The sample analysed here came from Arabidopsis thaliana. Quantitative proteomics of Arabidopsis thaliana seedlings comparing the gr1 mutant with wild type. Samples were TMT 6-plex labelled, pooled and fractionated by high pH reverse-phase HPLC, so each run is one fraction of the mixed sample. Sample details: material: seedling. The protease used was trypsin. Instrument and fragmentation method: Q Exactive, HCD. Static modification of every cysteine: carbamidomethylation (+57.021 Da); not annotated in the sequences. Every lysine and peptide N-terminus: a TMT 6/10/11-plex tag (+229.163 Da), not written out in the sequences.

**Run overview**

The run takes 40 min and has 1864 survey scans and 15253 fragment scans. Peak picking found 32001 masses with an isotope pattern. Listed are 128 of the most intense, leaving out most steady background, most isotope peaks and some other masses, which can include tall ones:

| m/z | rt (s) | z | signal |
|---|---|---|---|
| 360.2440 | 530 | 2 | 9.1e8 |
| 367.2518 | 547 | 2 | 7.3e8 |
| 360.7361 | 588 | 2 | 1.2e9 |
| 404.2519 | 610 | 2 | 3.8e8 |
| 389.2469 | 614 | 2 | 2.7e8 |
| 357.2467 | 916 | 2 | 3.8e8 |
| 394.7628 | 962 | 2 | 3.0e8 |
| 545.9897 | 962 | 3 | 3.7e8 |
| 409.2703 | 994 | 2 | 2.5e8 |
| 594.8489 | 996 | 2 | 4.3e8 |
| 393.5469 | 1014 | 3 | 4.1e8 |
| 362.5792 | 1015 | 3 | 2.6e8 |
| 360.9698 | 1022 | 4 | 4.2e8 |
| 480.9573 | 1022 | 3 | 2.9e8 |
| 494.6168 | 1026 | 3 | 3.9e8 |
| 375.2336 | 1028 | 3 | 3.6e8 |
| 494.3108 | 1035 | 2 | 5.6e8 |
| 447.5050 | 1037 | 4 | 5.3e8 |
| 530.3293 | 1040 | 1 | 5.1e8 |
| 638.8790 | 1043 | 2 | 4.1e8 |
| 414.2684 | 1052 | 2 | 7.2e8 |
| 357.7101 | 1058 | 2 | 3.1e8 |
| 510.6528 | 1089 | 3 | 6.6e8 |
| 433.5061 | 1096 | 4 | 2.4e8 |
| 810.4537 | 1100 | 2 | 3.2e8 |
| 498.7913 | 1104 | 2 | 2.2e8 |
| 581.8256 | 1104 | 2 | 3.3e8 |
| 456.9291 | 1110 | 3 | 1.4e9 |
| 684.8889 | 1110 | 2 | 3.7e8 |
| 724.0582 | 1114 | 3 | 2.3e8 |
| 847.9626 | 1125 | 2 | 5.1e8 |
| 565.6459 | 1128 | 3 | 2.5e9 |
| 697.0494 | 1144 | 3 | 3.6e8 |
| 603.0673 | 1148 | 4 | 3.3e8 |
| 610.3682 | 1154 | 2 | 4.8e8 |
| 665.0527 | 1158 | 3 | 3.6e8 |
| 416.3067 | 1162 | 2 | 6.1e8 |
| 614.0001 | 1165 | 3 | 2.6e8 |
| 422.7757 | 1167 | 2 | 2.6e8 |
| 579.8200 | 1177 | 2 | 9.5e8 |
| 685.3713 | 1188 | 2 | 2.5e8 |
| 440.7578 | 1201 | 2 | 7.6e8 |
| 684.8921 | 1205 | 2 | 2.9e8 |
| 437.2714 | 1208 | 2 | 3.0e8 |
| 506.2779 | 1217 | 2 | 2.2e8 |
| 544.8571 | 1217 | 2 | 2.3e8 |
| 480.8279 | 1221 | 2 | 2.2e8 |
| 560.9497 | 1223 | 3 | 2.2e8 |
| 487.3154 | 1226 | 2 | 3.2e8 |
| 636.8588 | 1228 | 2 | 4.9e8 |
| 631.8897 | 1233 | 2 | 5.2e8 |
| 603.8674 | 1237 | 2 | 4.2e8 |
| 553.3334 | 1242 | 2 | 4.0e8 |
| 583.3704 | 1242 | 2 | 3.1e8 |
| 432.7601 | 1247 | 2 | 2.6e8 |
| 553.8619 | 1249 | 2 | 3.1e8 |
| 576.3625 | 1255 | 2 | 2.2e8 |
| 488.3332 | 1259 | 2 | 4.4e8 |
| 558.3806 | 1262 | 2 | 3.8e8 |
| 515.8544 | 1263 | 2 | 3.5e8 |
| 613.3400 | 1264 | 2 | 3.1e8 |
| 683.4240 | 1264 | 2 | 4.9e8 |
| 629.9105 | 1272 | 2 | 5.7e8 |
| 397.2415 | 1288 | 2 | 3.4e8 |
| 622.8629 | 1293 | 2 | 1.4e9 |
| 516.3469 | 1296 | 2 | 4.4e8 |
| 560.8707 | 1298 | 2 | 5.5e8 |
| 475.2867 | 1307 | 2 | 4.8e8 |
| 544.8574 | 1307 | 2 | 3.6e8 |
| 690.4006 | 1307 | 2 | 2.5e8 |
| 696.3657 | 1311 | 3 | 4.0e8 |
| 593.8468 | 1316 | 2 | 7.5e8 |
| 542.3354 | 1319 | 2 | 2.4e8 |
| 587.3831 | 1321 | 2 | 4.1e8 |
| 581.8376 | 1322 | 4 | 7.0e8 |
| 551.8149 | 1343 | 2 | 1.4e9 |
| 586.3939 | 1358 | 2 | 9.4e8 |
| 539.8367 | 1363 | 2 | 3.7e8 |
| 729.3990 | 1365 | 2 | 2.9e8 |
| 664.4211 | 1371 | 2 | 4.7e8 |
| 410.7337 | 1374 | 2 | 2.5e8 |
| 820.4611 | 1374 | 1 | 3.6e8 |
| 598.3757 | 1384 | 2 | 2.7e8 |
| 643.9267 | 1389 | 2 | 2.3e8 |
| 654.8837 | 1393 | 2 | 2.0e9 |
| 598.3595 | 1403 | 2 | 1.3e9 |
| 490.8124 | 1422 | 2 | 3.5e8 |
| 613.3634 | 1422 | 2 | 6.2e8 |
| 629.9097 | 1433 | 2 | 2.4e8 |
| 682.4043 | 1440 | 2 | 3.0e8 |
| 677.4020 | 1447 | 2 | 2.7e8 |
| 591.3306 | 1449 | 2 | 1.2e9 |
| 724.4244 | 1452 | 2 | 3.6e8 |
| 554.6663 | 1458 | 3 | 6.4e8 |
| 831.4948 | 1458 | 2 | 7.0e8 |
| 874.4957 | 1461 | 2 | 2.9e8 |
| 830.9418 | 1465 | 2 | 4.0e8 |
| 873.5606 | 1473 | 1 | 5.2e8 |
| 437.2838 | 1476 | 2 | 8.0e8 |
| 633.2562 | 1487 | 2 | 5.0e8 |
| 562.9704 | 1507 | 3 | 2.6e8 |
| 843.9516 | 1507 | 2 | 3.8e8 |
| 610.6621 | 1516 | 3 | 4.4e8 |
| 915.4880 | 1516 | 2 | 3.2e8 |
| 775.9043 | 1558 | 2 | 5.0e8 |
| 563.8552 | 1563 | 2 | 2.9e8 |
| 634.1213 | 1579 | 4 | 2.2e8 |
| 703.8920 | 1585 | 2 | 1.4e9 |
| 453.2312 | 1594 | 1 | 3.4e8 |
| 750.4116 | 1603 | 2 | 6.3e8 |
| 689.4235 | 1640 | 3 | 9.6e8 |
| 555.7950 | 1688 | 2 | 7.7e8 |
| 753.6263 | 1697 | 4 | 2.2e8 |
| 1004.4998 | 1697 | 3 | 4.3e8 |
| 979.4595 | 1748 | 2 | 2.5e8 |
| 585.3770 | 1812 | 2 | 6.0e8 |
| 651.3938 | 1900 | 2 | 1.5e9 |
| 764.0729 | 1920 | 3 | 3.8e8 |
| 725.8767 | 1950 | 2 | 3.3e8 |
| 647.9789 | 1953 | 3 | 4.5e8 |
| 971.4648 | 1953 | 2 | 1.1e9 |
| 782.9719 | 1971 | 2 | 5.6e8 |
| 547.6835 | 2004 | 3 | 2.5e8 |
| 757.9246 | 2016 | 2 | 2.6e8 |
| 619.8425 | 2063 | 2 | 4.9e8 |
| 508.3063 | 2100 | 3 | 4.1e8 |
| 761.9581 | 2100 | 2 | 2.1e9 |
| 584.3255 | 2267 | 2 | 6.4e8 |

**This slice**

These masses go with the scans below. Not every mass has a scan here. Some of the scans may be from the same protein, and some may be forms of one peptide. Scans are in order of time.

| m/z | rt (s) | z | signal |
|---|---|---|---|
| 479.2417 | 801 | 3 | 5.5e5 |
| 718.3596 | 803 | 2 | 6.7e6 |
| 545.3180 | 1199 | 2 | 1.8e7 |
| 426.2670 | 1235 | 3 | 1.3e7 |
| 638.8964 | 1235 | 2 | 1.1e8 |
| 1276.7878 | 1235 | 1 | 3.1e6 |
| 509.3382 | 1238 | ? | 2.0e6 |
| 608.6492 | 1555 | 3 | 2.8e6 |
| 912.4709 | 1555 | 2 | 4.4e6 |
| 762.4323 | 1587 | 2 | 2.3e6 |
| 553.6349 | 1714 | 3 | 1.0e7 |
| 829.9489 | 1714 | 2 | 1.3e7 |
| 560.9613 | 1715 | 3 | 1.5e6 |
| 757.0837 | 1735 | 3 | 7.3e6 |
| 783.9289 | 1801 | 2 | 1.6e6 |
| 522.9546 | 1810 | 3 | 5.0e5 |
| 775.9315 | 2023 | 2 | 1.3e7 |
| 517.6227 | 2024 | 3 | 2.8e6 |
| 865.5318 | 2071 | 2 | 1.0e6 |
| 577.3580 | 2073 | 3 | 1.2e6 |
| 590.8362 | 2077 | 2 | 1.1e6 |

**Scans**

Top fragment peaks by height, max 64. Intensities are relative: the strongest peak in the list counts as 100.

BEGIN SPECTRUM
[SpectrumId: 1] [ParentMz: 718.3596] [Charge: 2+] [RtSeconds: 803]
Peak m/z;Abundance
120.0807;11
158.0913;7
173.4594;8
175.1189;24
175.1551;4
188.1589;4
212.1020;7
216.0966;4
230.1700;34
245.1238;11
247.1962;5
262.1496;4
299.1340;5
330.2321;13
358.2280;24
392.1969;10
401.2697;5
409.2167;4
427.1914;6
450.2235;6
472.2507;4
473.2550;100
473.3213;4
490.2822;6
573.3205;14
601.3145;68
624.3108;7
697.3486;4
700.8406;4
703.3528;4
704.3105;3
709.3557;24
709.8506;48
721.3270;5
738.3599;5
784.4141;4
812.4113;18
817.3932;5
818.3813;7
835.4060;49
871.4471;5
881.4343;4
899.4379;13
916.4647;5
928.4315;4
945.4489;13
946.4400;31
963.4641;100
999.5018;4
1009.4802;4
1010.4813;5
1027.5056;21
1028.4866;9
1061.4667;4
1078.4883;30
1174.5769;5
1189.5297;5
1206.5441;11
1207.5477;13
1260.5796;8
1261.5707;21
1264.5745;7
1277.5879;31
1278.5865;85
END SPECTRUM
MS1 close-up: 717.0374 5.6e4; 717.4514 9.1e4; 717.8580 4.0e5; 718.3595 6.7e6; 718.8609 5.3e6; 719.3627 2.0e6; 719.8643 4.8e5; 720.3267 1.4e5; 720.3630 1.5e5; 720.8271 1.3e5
Peak assignments: 120.08 = imm F | 158.09 = y1-NH3 | 175.12 = y1 | 212.10 = internal PN | 216.10 = internal SQ | 230.17 = whole tag | 245.12 = y2-NH3 | 262.15 = y2 | 299.13 = internal PNS | 330.23 = a1 | 358.23 = b1 | 392.20 = y3-NH3 | 409.22 = y3 | 427.19 = internal QPNS | 473.26 = b2 | 573.32 = a3 | 601.31 = b3 | 624.31 = y5 | 709.36 = p-H2O^2 | 709.85 = p-NH3^2 | 721.33 = y6-NH3 | 738.36 = y6 | 784.41 = a5 | 812.41 = b5 | 817.39 = y7-H2O | 818.38 = y7-NH3 | 835.41 = y7 | 871.45 = a6 | 881.43 = b6-H2O | 899.44 = b6 | 945.45 = y8-H2O | 946.44 = y8-NH3 | 963.46 = y8 | 999.50 = a7 | 1009.48 = b7-H2O | 1010.48 = b7-NH3 | 1027.51 = b7 | 1061.47 = y9-NH3 | 1078.49 = y9 | 1174.58 = b8
Assignment: QDQPNSQFSR, secure, 99%

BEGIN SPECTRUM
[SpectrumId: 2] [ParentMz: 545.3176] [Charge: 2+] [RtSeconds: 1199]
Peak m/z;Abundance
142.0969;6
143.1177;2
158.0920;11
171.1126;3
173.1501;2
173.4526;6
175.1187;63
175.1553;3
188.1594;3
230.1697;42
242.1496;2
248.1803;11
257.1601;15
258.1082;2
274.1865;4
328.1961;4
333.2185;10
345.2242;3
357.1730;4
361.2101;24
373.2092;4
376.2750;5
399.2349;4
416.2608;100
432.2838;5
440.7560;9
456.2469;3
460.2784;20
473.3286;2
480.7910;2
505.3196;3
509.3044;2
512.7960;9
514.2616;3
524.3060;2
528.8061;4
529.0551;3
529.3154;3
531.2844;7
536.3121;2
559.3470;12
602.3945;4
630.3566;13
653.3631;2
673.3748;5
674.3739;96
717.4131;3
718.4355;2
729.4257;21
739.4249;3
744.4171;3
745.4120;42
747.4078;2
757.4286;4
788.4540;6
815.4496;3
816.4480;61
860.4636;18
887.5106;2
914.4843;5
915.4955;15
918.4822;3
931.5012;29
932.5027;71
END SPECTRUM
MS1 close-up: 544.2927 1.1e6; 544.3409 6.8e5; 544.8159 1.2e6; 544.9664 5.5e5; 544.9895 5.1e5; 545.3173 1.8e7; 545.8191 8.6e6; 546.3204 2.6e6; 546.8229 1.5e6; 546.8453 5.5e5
Peak assignments: 143.12 = internal AV-CO | 158.09 = y1-NH3 | 171.11 = internal AV | 175.12 = y1 | 230.17 = whole tag | 242.15 = internal AAV | 257.16 = y2-NH3 | 258.11 = internal DAA | 274.19 = y2 | 328.20 = y3-NH3 | 333.22 = a1 | 345.22 = y3 | 361.21 = b1 | 399.23 = y4-NH3 | 416.26 = y4 | 432.28 = a2 | 460.28 = b2 | 514.26 = y5-NH3 | 531.28 = y5 | 536.31 = p-H2O^2 | 559.35 = b3 | 630.36 = y6 | 674.37 = b4 | 717.41 = a5 | 729.43 = y7 | 745.41 = b5 | 788.45 = a6 | 816.45 = b6
Assignment: MVVDAAVR, secure, 99%

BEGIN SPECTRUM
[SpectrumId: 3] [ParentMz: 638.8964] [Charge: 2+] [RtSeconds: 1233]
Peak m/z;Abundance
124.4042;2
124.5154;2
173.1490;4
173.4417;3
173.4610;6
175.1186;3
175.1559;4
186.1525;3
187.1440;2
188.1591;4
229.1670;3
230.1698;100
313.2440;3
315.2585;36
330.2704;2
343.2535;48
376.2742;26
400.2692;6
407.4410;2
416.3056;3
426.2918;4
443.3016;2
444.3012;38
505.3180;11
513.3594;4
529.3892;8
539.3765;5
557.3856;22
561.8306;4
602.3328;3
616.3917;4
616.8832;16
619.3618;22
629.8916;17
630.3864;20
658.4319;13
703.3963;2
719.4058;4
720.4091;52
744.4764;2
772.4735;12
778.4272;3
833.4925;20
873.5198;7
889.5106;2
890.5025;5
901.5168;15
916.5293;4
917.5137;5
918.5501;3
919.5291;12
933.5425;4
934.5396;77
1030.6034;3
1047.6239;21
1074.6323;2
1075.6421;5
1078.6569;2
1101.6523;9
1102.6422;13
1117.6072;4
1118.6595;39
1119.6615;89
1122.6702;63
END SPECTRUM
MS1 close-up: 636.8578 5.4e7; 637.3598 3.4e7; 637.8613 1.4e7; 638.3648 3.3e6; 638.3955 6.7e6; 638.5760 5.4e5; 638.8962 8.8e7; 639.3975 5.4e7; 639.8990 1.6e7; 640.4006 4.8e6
Peak assignments: 230.17 = whole tag | 315.26 = a1 | 343.25 = b1 | 376.27 = y1 | 416.31 = a2 | 426.29 = b2-H2O | 444.30 = b2 | 505.32 = y2 | 529.39 = a3 | 539.38 = b3-H2O | 557.39 = b3 | 602.33 = y3-NH3 | 619.36 = y3 | 629.89 = p-H2O^2 | 630.39 = p-NH3^2 | 658.43 = b4 | 720.41 = y4 | 744.48 = a5 | 772.47 = b5 | 833.49 = y5 | 873.52 = a6 | 901.52 = b6 | 916.53 = y6-H2O | 917.51 = y6-NH3 | 934.54 = y6
Assignment: ITITNEK, secure, 99%

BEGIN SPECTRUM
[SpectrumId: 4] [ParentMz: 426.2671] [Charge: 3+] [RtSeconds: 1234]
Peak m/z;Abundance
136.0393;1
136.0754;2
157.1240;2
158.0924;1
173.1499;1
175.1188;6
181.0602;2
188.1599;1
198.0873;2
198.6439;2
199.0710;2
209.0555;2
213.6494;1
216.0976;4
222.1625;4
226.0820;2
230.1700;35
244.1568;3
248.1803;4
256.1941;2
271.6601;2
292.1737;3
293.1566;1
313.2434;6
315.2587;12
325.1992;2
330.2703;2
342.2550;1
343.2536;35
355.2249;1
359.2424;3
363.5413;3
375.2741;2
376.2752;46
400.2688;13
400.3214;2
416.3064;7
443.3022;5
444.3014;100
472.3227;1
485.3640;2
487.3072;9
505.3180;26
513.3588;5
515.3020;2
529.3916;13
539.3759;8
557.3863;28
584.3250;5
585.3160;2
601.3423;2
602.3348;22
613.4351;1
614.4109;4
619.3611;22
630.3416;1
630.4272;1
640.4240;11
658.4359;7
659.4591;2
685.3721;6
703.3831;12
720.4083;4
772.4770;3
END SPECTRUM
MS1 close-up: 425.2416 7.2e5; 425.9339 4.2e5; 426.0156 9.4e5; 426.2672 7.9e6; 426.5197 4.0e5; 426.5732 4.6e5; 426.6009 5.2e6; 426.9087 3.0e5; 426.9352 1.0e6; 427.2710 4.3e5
The same neutral mass as scan 3, in a different charge state and at about the same time. The peaks in common include scan 3's b2, b3, b4, b5, y1, y2, y3 and y4.
Peak assignments: 198.09 = internal TN-H2O | 216.10 = internal TN | 230.17 = whole tag | 244.16 = y2-H2O^2 | 315.26 = a1 | 343.25 = b1 | 376.28 = y1 | 416.31 = a2 | 444.30 = b2 | 487.31 = y2-H2O | 505.32 = y2 | 529.39 = a3 | 539.38 = b3-H2O | 557.39 = b3 | 602.33 = y3-NH3 | 619.36 = y3 | 640.42 = b4-H2O | 658.44 = b4 | 703.38 = y4-NH3 | 720.41 = y4 | 772.48 = b5
Assignment: ITITNEK, secure, 99%

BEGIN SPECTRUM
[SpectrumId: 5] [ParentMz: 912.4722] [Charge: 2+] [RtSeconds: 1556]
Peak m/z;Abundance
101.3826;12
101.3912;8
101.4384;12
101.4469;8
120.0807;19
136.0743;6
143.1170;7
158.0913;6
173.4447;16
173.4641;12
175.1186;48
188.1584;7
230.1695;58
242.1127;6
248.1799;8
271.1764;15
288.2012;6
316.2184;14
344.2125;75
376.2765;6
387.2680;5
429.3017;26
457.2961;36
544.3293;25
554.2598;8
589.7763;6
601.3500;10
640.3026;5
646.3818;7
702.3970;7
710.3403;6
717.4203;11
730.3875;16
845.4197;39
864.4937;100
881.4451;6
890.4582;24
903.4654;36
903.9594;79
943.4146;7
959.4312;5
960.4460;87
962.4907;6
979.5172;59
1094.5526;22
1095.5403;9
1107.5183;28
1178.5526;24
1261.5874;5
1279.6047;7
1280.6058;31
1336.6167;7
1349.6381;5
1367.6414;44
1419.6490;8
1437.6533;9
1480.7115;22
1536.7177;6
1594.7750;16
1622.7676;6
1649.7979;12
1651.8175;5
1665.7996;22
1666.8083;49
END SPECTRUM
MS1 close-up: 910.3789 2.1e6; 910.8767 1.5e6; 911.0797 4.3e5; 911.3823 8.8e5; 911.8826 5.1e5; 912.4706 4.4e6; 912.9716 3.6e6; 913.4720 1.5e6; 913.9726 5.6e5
Peak assignments: 120.08 = imm F | 158.09 = y1-NH3 | 175.12 = y1 | 230.17 = whole tag | 271.18 = y2-NH3 | 288.20 = y2 | 316.22 = a1 | 344.21 = b1 | 387.27 = y3 | 429.30 = a2 | 457.30 = b2 | 544.33 = b3 | 601.35 = b4 | 646.38 = y6 | 702.40 = a5 | 717.42 = y7 | 730.39 = b5 | 845.42 = b6 | 864.49 = y8 | 903.47 = p-H2O^2 | 903.96 = p-NH3^2 | 943.41 = b7-NH3 | 960.45 = b7 | 962.49 = y9-NH3 | 979.52 = y9 | 1094.55 = y10 | 1107.52 = b8 | 1178.55 = b9 | 1261.59 = b10-H2O | 1279.60 = b10 | 1280.61 = y12 | 1336.62 = b11 | 1349.64 = y13-H2O | 1367.64 = y13 | 1419.65 = b12-H2O | 1437.65 = b12 | 1480.71 = y14 | 1536.72 = b13 | 1649.80 = b14
Assignment: NLSGEDDFATGTVLR, secure, 99%

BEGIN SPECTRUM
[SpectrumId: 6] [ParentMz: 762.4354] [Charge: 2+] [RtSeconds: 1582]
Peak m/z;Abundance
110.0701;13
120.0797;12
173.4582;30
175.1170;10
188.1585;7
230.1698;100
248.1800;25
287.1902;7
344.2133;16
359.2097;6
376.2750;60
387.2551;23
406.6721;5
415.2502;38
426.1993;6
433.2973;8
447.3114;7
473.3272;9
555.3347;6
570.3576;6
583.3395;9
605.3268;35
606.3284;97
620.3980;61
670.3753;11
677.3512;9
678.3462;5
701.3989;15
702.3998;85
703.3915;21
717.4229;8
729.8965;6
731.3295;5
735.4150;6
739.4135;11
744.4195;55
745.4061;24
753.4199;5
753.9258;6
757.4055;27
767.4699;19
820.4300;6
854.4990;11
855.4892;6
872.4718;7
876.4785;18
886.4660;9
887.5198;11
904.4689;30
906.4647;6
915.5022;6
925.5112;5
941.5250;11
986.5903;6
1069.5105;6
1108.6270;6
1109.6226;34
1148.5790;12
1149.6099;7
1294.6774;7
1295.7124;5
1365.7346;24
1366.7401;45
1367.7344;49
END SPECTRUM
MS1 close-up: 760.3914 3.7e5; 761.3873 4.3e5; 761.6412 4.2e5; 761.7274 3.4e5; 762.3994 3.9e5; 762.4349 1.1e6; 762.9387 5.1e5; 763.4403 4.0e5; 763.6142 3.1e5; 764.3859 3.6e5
Peak assignments: 120.08 = imm F | 230.17 = whole tag | 287.19 = b1 | 344.21 = b2 | 376.28 = y1 | 387.26 = a3 | 415.25 = b3 | 583.34 = b5 | 620.40 = y3 | 670.38 = b6 | 753.42 = p-H2O^2 | 753.93 = p-NH3^2 | 757.41 = b7 | 767.47 = y4 | 854.50 = y5 | 876.48 = a8 | 886.47 = b8-H2O | 904.47 = b8 | 941.53 = y6 | 1109.62 = y8 | 1148.58 = b10
Assignment: GGAPASSFPFK, secure, 99%

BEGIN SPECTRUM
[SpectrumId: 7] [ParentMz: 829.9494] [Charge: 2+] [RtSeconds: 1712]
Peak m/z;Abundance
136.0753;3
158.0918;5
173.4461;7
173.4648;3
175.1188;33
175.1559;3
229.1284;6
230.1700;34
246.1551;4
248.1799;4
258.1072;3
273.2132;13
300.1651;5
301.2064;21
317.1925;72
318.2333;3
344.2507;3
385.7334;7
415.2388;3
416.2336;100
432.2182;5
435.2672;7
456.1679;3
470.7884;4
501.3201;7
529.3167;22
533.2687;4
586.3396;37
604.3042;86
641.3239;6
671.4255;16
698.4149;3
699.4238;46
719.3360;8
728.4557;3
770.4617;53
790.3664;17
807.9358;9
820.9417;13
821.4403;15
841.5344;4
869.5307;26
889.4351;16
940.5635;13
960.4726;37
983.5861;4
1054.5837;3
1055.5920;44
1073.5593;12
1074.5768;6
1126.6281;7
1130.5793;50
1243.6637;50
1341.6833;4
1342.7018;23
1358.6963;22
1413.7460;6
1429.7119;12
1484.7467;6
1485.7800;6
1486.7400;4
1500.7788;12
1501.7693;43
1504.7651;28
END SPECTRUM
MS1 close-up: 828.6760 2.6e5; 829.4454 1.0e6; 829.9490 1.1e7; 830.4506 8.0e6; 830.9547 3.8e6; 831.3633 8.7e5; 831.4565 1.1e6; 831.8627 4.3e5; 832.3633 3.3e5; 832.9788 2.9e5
Peak assignments: 158.09 = y1-NH3 | 175.12 = y1 | 229.13 = y2-NH3 | 230.17 = whole tag | 246.16 = y2 | 258.11 = internal ADA | 273.21 = a1 | 300.17 = y3-NH3 | 301.21 = b1 | 317.19 = y3 | 416.23 = b2 | 432.22 = y4 | 501.32 = a3 | 529.32 = b3 | 533.27 = y5 | 586.34 = b4 | 604.30 = y6 | 671.43 = a5 | 699.42 = b5 | 719.34 = y7 | 770.46 = b6 | 790.37 = y8 | 820.94 = p-H2O^2 | 821.44 = p-NH3^2 | 841.53 = a7 | 869.53 = b7 | 889.44 = y9 | 940.56 = b8 | 960.47 = y10 | 1055.59 = b9 | 1073.56 = y11 | 1126.63 = b10 | 1130.58 = y12 | 1243.66 = y13 | 1342.70 = b12 | 1358.70 = y14 | 1413.75 = b13
Assignment: ADIGIAVADATDAAR, secure, 99%

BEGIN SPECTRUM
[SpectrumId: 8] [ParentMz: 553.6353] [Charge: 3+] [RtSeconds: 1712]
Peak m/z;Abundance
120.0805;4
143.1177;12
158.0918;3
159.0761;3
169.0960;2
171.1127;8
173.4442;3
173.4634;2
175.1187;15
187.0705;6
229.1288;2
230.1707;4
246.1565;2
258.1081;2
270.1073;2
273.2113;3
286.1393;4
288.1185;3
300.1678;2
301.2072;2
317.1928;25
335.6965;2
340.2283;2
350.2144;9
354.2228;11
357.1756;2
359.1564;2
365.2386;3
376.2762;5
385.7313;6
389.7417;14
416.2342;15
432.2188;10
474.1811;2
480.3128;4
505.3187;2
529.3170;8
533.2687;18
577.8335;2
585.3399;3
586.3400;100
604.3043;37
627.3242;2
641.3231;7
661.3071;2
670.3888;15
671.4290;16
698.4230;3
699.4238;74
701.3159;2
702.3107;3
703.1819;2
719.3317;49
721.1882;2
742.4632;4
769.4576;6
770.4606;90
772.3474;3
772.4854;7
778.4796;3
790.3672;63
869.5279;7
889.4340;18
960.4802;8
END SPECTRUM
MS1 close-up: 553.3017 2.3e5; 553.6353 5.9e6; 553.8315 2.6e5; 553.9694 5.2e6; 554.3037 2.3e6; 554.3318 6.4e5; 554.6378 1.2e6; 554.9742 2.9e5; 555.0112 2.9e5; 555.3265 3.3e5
Same neutral mass as scan 7, in a different charge state and at about the same time. Recurring here: scan 7's y3, y4, y5, y6, y7, y8, y9 and y10.
Peak assignments: 143.12 = internal IG-CO | 158.09 = y1-NH3 | 159.08 = internal AD-CO | 171.11 = internal IG | 175.12 = y1 | 187.07 = internal AD | 229.13 = y2-NH3 | 230.17 = whole tag | 246.16 = y2 | 258.11 = internal ADA | 270.11 = internal DAT-H2O | 273.21 = a1 | 286.14 = internal DIG | 288.12 = internal DAT | 300.17 = y3-NH3 | 301.21 = b1 | 317.19 = y3 | 357.18 = internal AVAD | 359.16 = internal ADAT | 416.23 = b2 | 432.22 = y4 | 529.32 = b3 | 533.27 = y5 | 586.34 = b4 | 604.30 = y6 | 671.43 = a5 | 699.42 = b5 | 701.32 = y7-H2O | 702.31 = y7-NH3 | 719.33 = y7 | 742.46 = a6 | 770.46 = b6 | 790.37 = y8 | 869.53 = b7 | 889.43 = y9 | 960.48 = y10
Assignment: ADIGIAVADATDAAR, secure, 99%

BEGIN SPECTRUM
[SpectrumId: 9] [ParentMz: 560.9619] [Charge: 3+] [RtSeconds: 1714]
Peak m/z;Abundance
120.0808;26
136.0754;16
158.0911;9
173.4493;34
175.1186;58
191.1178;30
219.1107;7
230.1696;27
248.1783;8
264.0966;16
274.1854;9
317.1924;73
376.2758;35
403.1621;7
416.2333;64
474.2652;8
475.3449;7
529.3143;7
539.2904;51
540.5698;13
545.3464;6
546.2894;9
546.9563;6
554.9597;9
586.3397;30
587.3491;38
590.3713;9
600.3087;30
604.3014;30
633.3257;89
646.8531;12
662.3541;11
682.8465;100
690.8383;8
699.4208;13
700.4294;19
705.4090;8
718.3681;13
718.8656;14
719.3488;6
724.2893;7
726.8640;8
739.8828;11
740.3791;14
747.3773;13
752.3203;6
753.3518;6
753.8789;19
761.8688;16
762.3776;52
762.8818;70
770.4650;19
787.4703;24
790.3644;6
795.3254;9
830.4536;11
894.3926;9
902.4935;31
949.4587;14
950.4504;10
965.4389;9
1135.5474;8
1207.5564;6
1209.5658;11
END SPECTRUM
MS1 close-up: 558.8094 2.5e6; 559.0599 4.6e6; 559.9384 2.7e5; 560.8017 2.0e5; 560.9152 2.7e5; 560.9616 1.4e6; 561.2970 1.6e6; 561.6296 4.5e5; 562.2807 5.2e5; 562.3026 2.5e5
Relative to scan 7, the neutral mass is about 21.98 Da heavier. The peaks in common include scan 7's b2, b3, b4, b5, b6, y1, y3 and y6.
Peak assignments: 158.09 = y1-NH3 | 175.12 = y1 | 230.17 = whole tag | 317.19 = y3 | 416.23 = b2 | 529.31 = b3 | 554.96 = p-H2O^3 | 586.34 = b4 | 604.30 = y6 | 633.33 = y13^2 | 690.84 = y14^2 | 699.42 = b5 | 724.29 = y7-NH3 | 770.47 = b6 | 795.33 = y8-NH3 | 894.39 = y9-NH3
Assignment: ADIGIAVADATDAAR + a sodium ion in place of a proton (+21.982 Da) (site open), probable, 90%

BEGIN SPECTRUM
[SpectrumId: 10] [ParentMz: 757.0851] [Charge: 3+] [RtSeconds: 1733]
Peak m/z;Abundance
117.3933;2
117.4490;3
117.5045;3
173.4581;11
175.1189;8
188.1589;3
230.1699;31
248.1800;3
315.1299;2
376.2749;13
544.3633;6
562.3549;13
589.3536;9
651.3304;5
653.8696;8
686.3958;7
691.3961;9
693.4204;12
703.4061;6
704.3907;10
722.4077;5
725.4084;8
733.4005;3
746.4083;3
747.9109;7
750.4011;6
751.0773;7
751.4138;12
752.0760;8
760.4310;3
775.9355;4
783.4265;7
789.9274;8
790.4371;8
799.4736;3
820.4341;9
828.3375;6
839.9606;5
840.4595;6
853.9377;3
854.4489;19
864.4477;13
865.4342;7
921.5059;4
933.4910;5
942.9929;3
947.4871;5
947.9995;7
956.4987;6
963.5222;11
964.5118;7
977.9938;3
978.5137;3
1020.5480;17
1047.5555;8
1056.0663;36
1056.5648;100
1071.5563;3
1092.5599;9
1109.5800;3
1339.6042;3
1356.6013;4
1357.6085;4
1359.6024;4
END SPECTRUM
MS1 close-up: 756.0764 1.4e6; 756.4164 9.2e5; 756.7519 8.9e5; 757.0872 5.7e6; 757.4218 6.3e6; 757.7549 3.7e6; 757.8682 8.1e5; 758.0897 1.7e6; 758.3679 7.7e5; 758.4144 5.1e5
Peak assignments: 230.17 = whole tag | 376.27 = y1 | 544.36 = y3 | 703.41 = b8^2 | 704.39 = y4 | 733.40 = b4 | 751.08 = p-H2O^3 | 751.41 = p-NH3^3 | 783.43 = b9^2 | 854.45 = b10-H2O^2 | 864.45 = b5 | 947.49 = b12^2
Assignment: IFENMAIKCCPAK, favoured, 65%; another sequence or form, outside chance, 35%

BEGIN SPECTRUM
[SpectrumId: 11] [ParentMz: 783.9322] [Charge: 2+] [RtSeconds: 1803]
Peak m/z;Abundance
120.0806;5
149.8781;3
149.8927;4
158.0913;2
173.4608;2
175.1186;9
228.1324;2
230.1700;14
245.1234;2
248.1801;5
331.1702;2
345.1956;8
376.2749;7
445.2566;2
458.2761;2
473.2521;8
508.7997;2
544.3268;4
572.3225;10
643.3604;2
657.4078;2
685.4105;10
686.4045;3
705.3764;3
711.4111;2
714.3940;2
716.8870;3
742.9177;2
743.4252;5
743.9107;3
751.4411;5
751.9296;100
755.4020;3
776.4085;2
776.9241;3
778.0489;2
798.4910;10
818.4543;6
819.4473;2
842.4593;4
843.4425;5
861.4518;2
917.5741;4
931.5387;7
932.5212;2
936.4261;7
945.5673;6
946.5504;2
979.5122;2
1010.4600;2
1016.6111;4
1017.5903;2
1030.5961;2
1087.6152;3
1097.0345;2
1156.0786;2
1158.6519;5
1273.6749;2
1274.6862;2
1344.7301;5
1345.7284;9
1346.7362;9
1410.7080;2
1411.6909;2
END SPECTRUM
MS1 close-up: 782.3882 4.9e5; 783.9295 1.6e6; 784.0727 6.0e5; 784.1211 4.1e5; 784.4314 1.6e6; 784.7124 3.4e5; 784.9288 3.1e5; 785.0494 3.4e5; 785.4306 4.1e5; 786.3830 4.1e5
Peak assignments: 120.08 = imm F | 158.09 = y1-NH3 | 175.12 = y1 | 230.17 = whole tag | 245.12 = y2-NH3 | 345.20 = b1 | 445.26 = a2 | 473.25 = b2 | 544.33 = a3 | 572.32 = b3 | 657.41 = a4 | 685.41 = b4 | 751.93 = p-CH4SO^2 | 798.49 = b5 | 818.45 = y8-CH4SO | 931.54 = y9-CH4SO | 945.57 = b6 | 1016.61 = b7 | 1030.60 = y10-CH4SO | 1087.62 = b8
Assignment: DQVLLFAAM[Oxidation]ASR, secure, 99%

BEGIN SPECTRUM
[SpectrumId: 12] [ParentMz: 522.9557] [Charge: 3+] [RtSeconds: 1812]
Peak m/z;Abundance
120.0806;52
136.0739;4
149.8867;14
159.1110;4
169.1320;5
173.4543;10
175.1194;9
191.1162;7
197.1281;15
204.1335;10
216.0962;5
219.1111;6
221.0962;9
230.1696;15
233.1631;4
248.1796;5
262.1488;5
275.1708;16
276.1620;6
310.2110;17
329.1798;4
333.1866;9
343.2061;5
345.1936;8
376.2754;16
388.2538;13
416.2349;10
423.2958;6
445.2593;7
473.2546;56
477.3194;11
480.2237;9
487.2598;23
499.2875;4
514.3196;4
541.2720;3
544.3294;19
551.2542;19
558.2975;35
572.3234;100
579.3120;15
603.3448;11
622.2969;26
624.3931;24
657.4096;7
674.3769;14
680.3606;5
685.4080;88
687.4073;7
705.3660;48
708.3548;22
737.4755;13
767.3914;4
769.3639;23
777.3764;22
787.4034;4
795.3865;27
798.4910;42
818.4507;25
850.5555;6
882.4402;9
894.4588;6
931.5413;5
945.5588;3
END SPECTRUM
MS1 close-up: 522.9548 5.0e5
The same neutral mass as scan 11, at another charge and at about the same time. Shared peaks include scan 11's b1, b2, b3, b4, b5, b6 and y1.
Peak assignments: 120.08 = imm F | 175.12 = y1 | 191.12 = internal FA-CO | 219.11 = internal FA | 230.17 = whole tag | 262.15 = y2 | 333.19 = y3 | 345.19 = b1 | 445.26 = a2 | 473.25 = b2 | 480.22 = y4 | 487.26 = y5-CH4SO | 544.33 = a3 | 551.25 = y5 | 558.30 = y6-CH4SO | 572.32 = b3 | 622.30 = y6 | 657.41 = a4 | 685.41 = b4 | 705.37 = y7-CH4SO | 769.36 = y7 | 798.49 = b5 | 818.45 = y8-CH4SO | 882.44 = y8 | 945.56 = b6
Assignment: DQVLLFAAM[Oxidation]ASR, secure, 99%

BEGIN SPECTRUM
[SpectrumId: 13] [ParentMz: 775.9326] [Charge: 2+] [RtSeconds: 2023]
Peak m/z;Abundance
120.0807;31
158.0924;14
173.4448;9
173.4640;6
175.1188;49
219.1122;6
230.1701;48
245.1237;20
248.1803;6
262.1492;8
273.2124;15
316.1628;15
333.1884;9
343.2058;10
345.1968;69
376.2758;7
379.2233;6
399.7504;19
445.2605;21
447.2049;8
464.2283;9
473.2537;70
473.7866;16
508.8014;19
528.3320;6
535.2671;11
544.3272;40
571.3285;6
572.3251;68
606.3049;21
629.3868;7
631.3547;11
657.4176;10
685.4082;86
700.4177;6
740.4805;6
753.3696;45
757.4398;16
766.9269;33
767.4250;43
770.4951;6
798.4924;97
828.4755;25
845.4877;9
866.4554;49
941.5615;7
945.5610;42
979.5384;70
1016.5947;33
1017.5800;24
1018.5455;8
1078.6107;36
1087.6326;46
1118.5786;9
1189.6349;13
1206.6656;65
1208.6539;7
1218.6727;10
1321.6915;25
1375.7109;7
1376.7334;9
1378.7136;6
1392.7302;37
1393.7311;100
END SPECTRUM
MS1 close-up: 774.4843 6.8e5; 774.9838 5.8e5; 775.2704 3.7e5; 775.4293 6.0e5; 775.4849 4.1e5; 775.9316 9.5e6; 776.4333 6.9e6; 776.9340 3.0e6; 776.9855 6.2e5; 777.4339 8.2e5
Relative to scan 12, this peptide measures about 15.99 Da lighter. Shared peaks include scan 12's b2, b3, b4, b5, b6, y1, y2 and y3. Moved by the same mass: scan 12's y4 to 464.23, y5 to 535.27, y6 to 606.30, y7 to 753.37, y8 to 866.46.
Peak assignments: 120.08 = imm F | 158.09 = y1-NH3 | 175.12 = y1 | 219.11 = internal FA | 230.17 = whole tag | 245.12 = y2-NH3 | 262.15 = y2 | 316.16 = y3-NH3 | 333.19 = y3 | 345.20 = b1 | 445.26 = a2 | 447.20 = y4-NH3 | 464.23 = y4 | 473.25 = b2 | 535.27 = y5 | 544.33 = a3 | 572.33 = b3 | 606.30 = y6 | 657.42 = a4 | 685.41 = b4 | 753.37 = y7 | 766.93 = p-H2O^2 | 767.43 = p-NH3^2 | 770.50 = a5 | 798.49 = b5 | 866.46 = y8 | 945.56 = b6 | 979.54 = y9 | 1016.59 = b7 | 1078.61 = y10 | 1087.63 = b8 | 1189.63 = y11-NH3 | 1206.67 = y11 | 1218.67 = b9 | 1376.73 = b11
Assignment: DQVLLFAAMASR, secure, 99%

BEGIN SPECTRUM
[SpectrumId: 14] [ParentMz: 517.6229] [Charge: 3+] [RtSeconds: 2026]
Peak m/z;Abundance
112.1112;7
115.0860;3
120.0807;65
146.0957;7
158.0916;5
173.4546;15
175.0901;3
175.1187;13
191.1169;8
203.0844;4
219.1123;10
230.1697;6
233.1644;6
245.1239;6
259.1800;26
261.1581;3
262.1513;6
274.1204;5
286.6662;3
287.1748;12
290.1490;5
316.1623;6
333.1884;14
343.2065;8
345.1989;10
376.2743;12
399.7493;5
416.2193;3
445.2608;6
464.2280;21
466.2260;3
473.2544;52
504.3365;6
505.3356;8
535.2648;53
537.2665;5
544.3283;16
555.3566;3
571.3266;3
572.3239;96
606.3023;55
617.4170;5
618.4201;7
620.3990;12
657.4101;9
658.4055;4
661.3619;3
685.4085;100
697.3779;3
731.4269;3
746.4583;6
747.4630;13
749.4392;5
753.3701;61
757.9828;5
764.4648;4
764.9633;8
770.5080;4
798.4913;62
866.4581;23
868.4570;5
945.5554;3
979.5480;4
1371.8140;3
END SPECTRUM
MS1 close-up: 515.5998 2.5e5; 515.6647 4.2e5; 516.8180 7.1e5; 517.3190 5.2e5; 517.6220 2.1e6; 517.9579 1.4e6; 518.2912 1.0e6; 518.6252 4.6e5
The same neutral mass as scan 13, in a different charge state and at about the same time. Recurring here: scan 13's y1, y2, y3, y4, y5, y6, y7 and y8.
Peak assignments: 120.08 = imm F | 158.09 = y1-NH3 | 175.09 = internal AM-CO | 175.12 = y1 | 191.12 = internal FA-CO | 203.08 = internal AM | 219.11 = internal FA | 230.17 = whole tag | 233.16 = internal LF-CO | 245.12 = y2-NH3 | 261.16 = internal LF | 262.15 = y2 | 274.12 = internal AAM | 290.15 = internal FAA | 316.16 = y3-NH3 | 333.19 = y3 | 345.20 = b1 | 445.26 = a2 | 464.23 = y4 | 473.25 = b2 | 535.26 = y5 | 544.33 = a3 | 572.32 = b3 | 606.30 = y6 | 657.41 = a4 | 685.41 = b4 | 753.37 = y7 | 798.49 = b5 | 866.46 = y8 | 945.56 = b6
Assignment: DQVLLFAAMASR, secure, 99%

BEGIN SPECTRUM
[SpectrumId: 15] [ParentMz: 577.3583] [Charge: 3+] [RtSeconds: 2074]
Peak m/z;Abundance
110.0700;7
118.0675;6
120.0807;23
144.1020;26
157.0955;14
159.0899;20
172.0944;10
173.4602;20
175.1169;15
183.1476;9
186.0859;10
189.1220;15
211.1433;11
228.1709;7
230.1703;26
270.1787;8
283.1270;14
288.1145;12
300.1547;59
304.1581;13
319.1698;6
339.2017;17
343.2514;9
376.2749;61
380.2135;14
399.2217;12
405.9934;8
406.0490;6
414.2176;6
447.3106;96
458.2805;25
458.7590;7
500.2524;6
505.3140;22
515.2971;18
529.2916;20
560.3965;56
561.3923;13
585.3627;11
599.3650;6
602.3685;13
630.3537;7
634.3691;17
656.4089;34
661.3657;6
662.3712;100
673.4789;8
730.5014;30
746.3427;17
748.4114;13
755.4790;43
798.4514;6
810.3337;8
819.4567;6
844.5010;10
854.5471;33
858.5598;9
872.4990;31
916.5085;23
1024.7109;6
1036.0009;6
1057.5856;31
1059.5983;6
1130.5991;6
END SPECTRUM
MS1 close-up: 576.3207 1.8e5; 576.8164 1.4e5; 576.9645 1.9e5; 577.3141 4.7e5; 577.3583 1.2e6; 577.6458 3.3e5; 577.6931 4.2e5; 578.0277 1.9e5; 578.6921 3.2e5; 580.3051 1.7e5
Peak assignments: 120.08 = imm F | 183.15 = internal PL-CO | 186.09 = internal QG | 211.14 = internal PL | 230.17 = whole tag | 339.20 = internal PLQ | 343.25 = b1 | 376.27 = y1 | 447.31 = y2 | 458.28 = b2 | 515.30 = b3 | 560.40 = y3 | 662.37 = b4 | 673.48 = y4 | 730.50 = y5 | 858.56 = y6 | 872.50 = b6 | 1057.59 = b8
Assignment: IN[Deamidated]GFPLQGLIAK, secure, 99%

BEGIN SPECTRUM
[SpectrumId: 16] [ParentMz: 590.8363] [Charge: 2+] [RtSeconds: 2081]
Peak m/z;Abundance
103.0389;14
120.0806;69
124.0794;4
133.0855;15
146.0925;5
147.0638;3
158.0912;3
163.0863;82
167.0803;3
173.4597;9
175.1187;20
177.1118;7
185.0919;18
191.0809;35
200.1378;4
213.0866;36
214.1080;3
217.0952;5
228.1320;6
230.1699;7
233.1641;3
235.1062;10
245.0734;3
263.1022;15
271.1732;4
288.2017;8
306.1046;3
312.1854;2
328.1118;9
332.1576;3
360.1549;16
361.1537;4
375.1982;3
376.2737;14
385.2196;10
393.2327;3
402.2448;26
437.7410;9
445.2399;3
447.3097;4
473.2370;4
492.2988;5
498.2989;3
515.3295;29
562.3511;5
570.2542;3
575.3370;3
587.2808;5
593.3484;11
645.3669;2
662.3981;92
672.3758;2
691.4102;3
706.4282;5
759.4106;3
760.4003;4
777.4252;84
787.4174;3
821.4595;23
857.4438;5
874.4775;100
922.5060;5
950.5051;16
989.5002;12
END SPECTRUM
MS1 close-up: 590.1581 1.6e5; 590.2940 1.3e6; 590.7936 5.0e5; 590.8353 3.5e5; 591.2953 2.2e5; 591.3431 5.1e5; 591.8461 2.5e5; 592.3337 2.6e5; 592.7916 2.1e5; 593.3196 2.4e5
Peak assignments: 230.17 = whole tag | 393.23 = b1 | 492.30 = b2 | 575.34 = b3-H2O | 593.35 = b3 | 706.43 = b4 | 821.46 = b5 | 922.51 = a6 | 950.51 = b6
Assignment: YVTIDEVL, favoured, 65%; another sequence or form, outside chance, 35%

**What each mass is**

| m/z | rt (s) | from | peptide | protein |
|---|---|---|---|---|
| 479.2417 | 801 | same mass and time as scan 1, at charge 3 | QDQPNSQFSR | EIF(ISO)4G1 |
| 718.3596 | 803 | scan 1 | QDQPNSQFSR | EIF(ISO)4G1 |
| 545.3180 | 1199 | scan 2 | MVVDAAVR | EIF(ISO)4G1 |
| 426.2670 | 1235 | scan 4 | ITITNEK | BIP2 (or a close relative) |
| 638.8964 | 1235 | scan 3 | ITITNEK | BIP2 (or a close relative) |
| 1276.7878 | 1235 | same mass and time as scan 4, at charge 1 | ITITNEK | BIP2 (or a close relative) |
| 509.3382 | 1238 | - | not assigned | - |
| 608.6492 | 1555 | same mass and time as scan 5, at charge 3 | NLSGEDDFATGTVLR | MTERF8 |
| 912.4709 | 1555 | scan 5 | NLSGEDDFATGTVLR | MTERF8 |
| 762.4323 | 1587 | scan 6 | GGAPASSFPFK | EIF(ISO)4G1 |
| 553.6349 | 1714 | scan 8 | ADIGIAVADATDAAR | AHA1 (or a close relative) |
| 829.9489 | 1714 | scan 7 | ADIGIAVADATDAAR | AHA1 (or a close relative) |
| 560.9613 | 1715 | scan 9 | ADIGIAVADATDAAR with a sodium ion in place of a proton (+21.982 Da) (unlocalised) | AHA1 (or a close relative) |
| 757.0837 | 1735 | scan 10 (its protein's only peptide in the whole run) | IFENMAIKCCPAK (uncertain) | NUP160, if the peptide is right (rests on one peptide) |
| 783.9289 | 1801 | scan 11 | DQVLLFAAM[Oxidation]ASR | AHA1 (or a close relative) |
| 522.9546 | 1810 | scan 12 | DQVLLFAAM[Oxidation]ASR | AHA1 (or a close relative) |
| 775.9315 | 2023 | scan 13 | DQVLLFAAMASR | AHA1 (or a close relative) |
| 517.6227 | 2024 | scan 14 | DQVLLFAAMASR | AHA1 (or a close relative) |
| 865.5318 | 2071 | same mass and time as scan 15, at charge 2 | IN[Deamidated]GFPLQGLIAK | MTERF8 |
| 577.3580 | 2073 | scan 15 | IN[Deamidated]GFPLQGLIAK | MTERF8 |
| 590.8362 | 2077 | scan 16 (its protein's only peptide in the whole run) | YVTIDEVL (uncertain) | Oxidoreductase family protein (A0A178UTZ7), if the peptide is right (rests on one peptide) |

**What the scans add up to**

- Scans 1, 2 and 6: 3 peptides of Eukaryotic translation initiation factor isoform 4G-1 (EIF(ISO)4G1, Q93ZT6). These scans cover residues 48-58, 171-180 and 748-755 of its 780 residues.
- Scans 5 and 15: 2 peptides of Transcription termination factor MTERF8, chloroplastic (MTERF8, Q9FK23). These scans cover residues 125-136 and 259-273 of its 500 residues.
- Scans 7, 8, 9, 11, 12, 13 and 14: 2 peptides of ATPase 1, plasma membrane-type (AHA1, P20649). These scans cover residues 356-367 and 599-613 of its 949 residues. Each could also come from a close relative.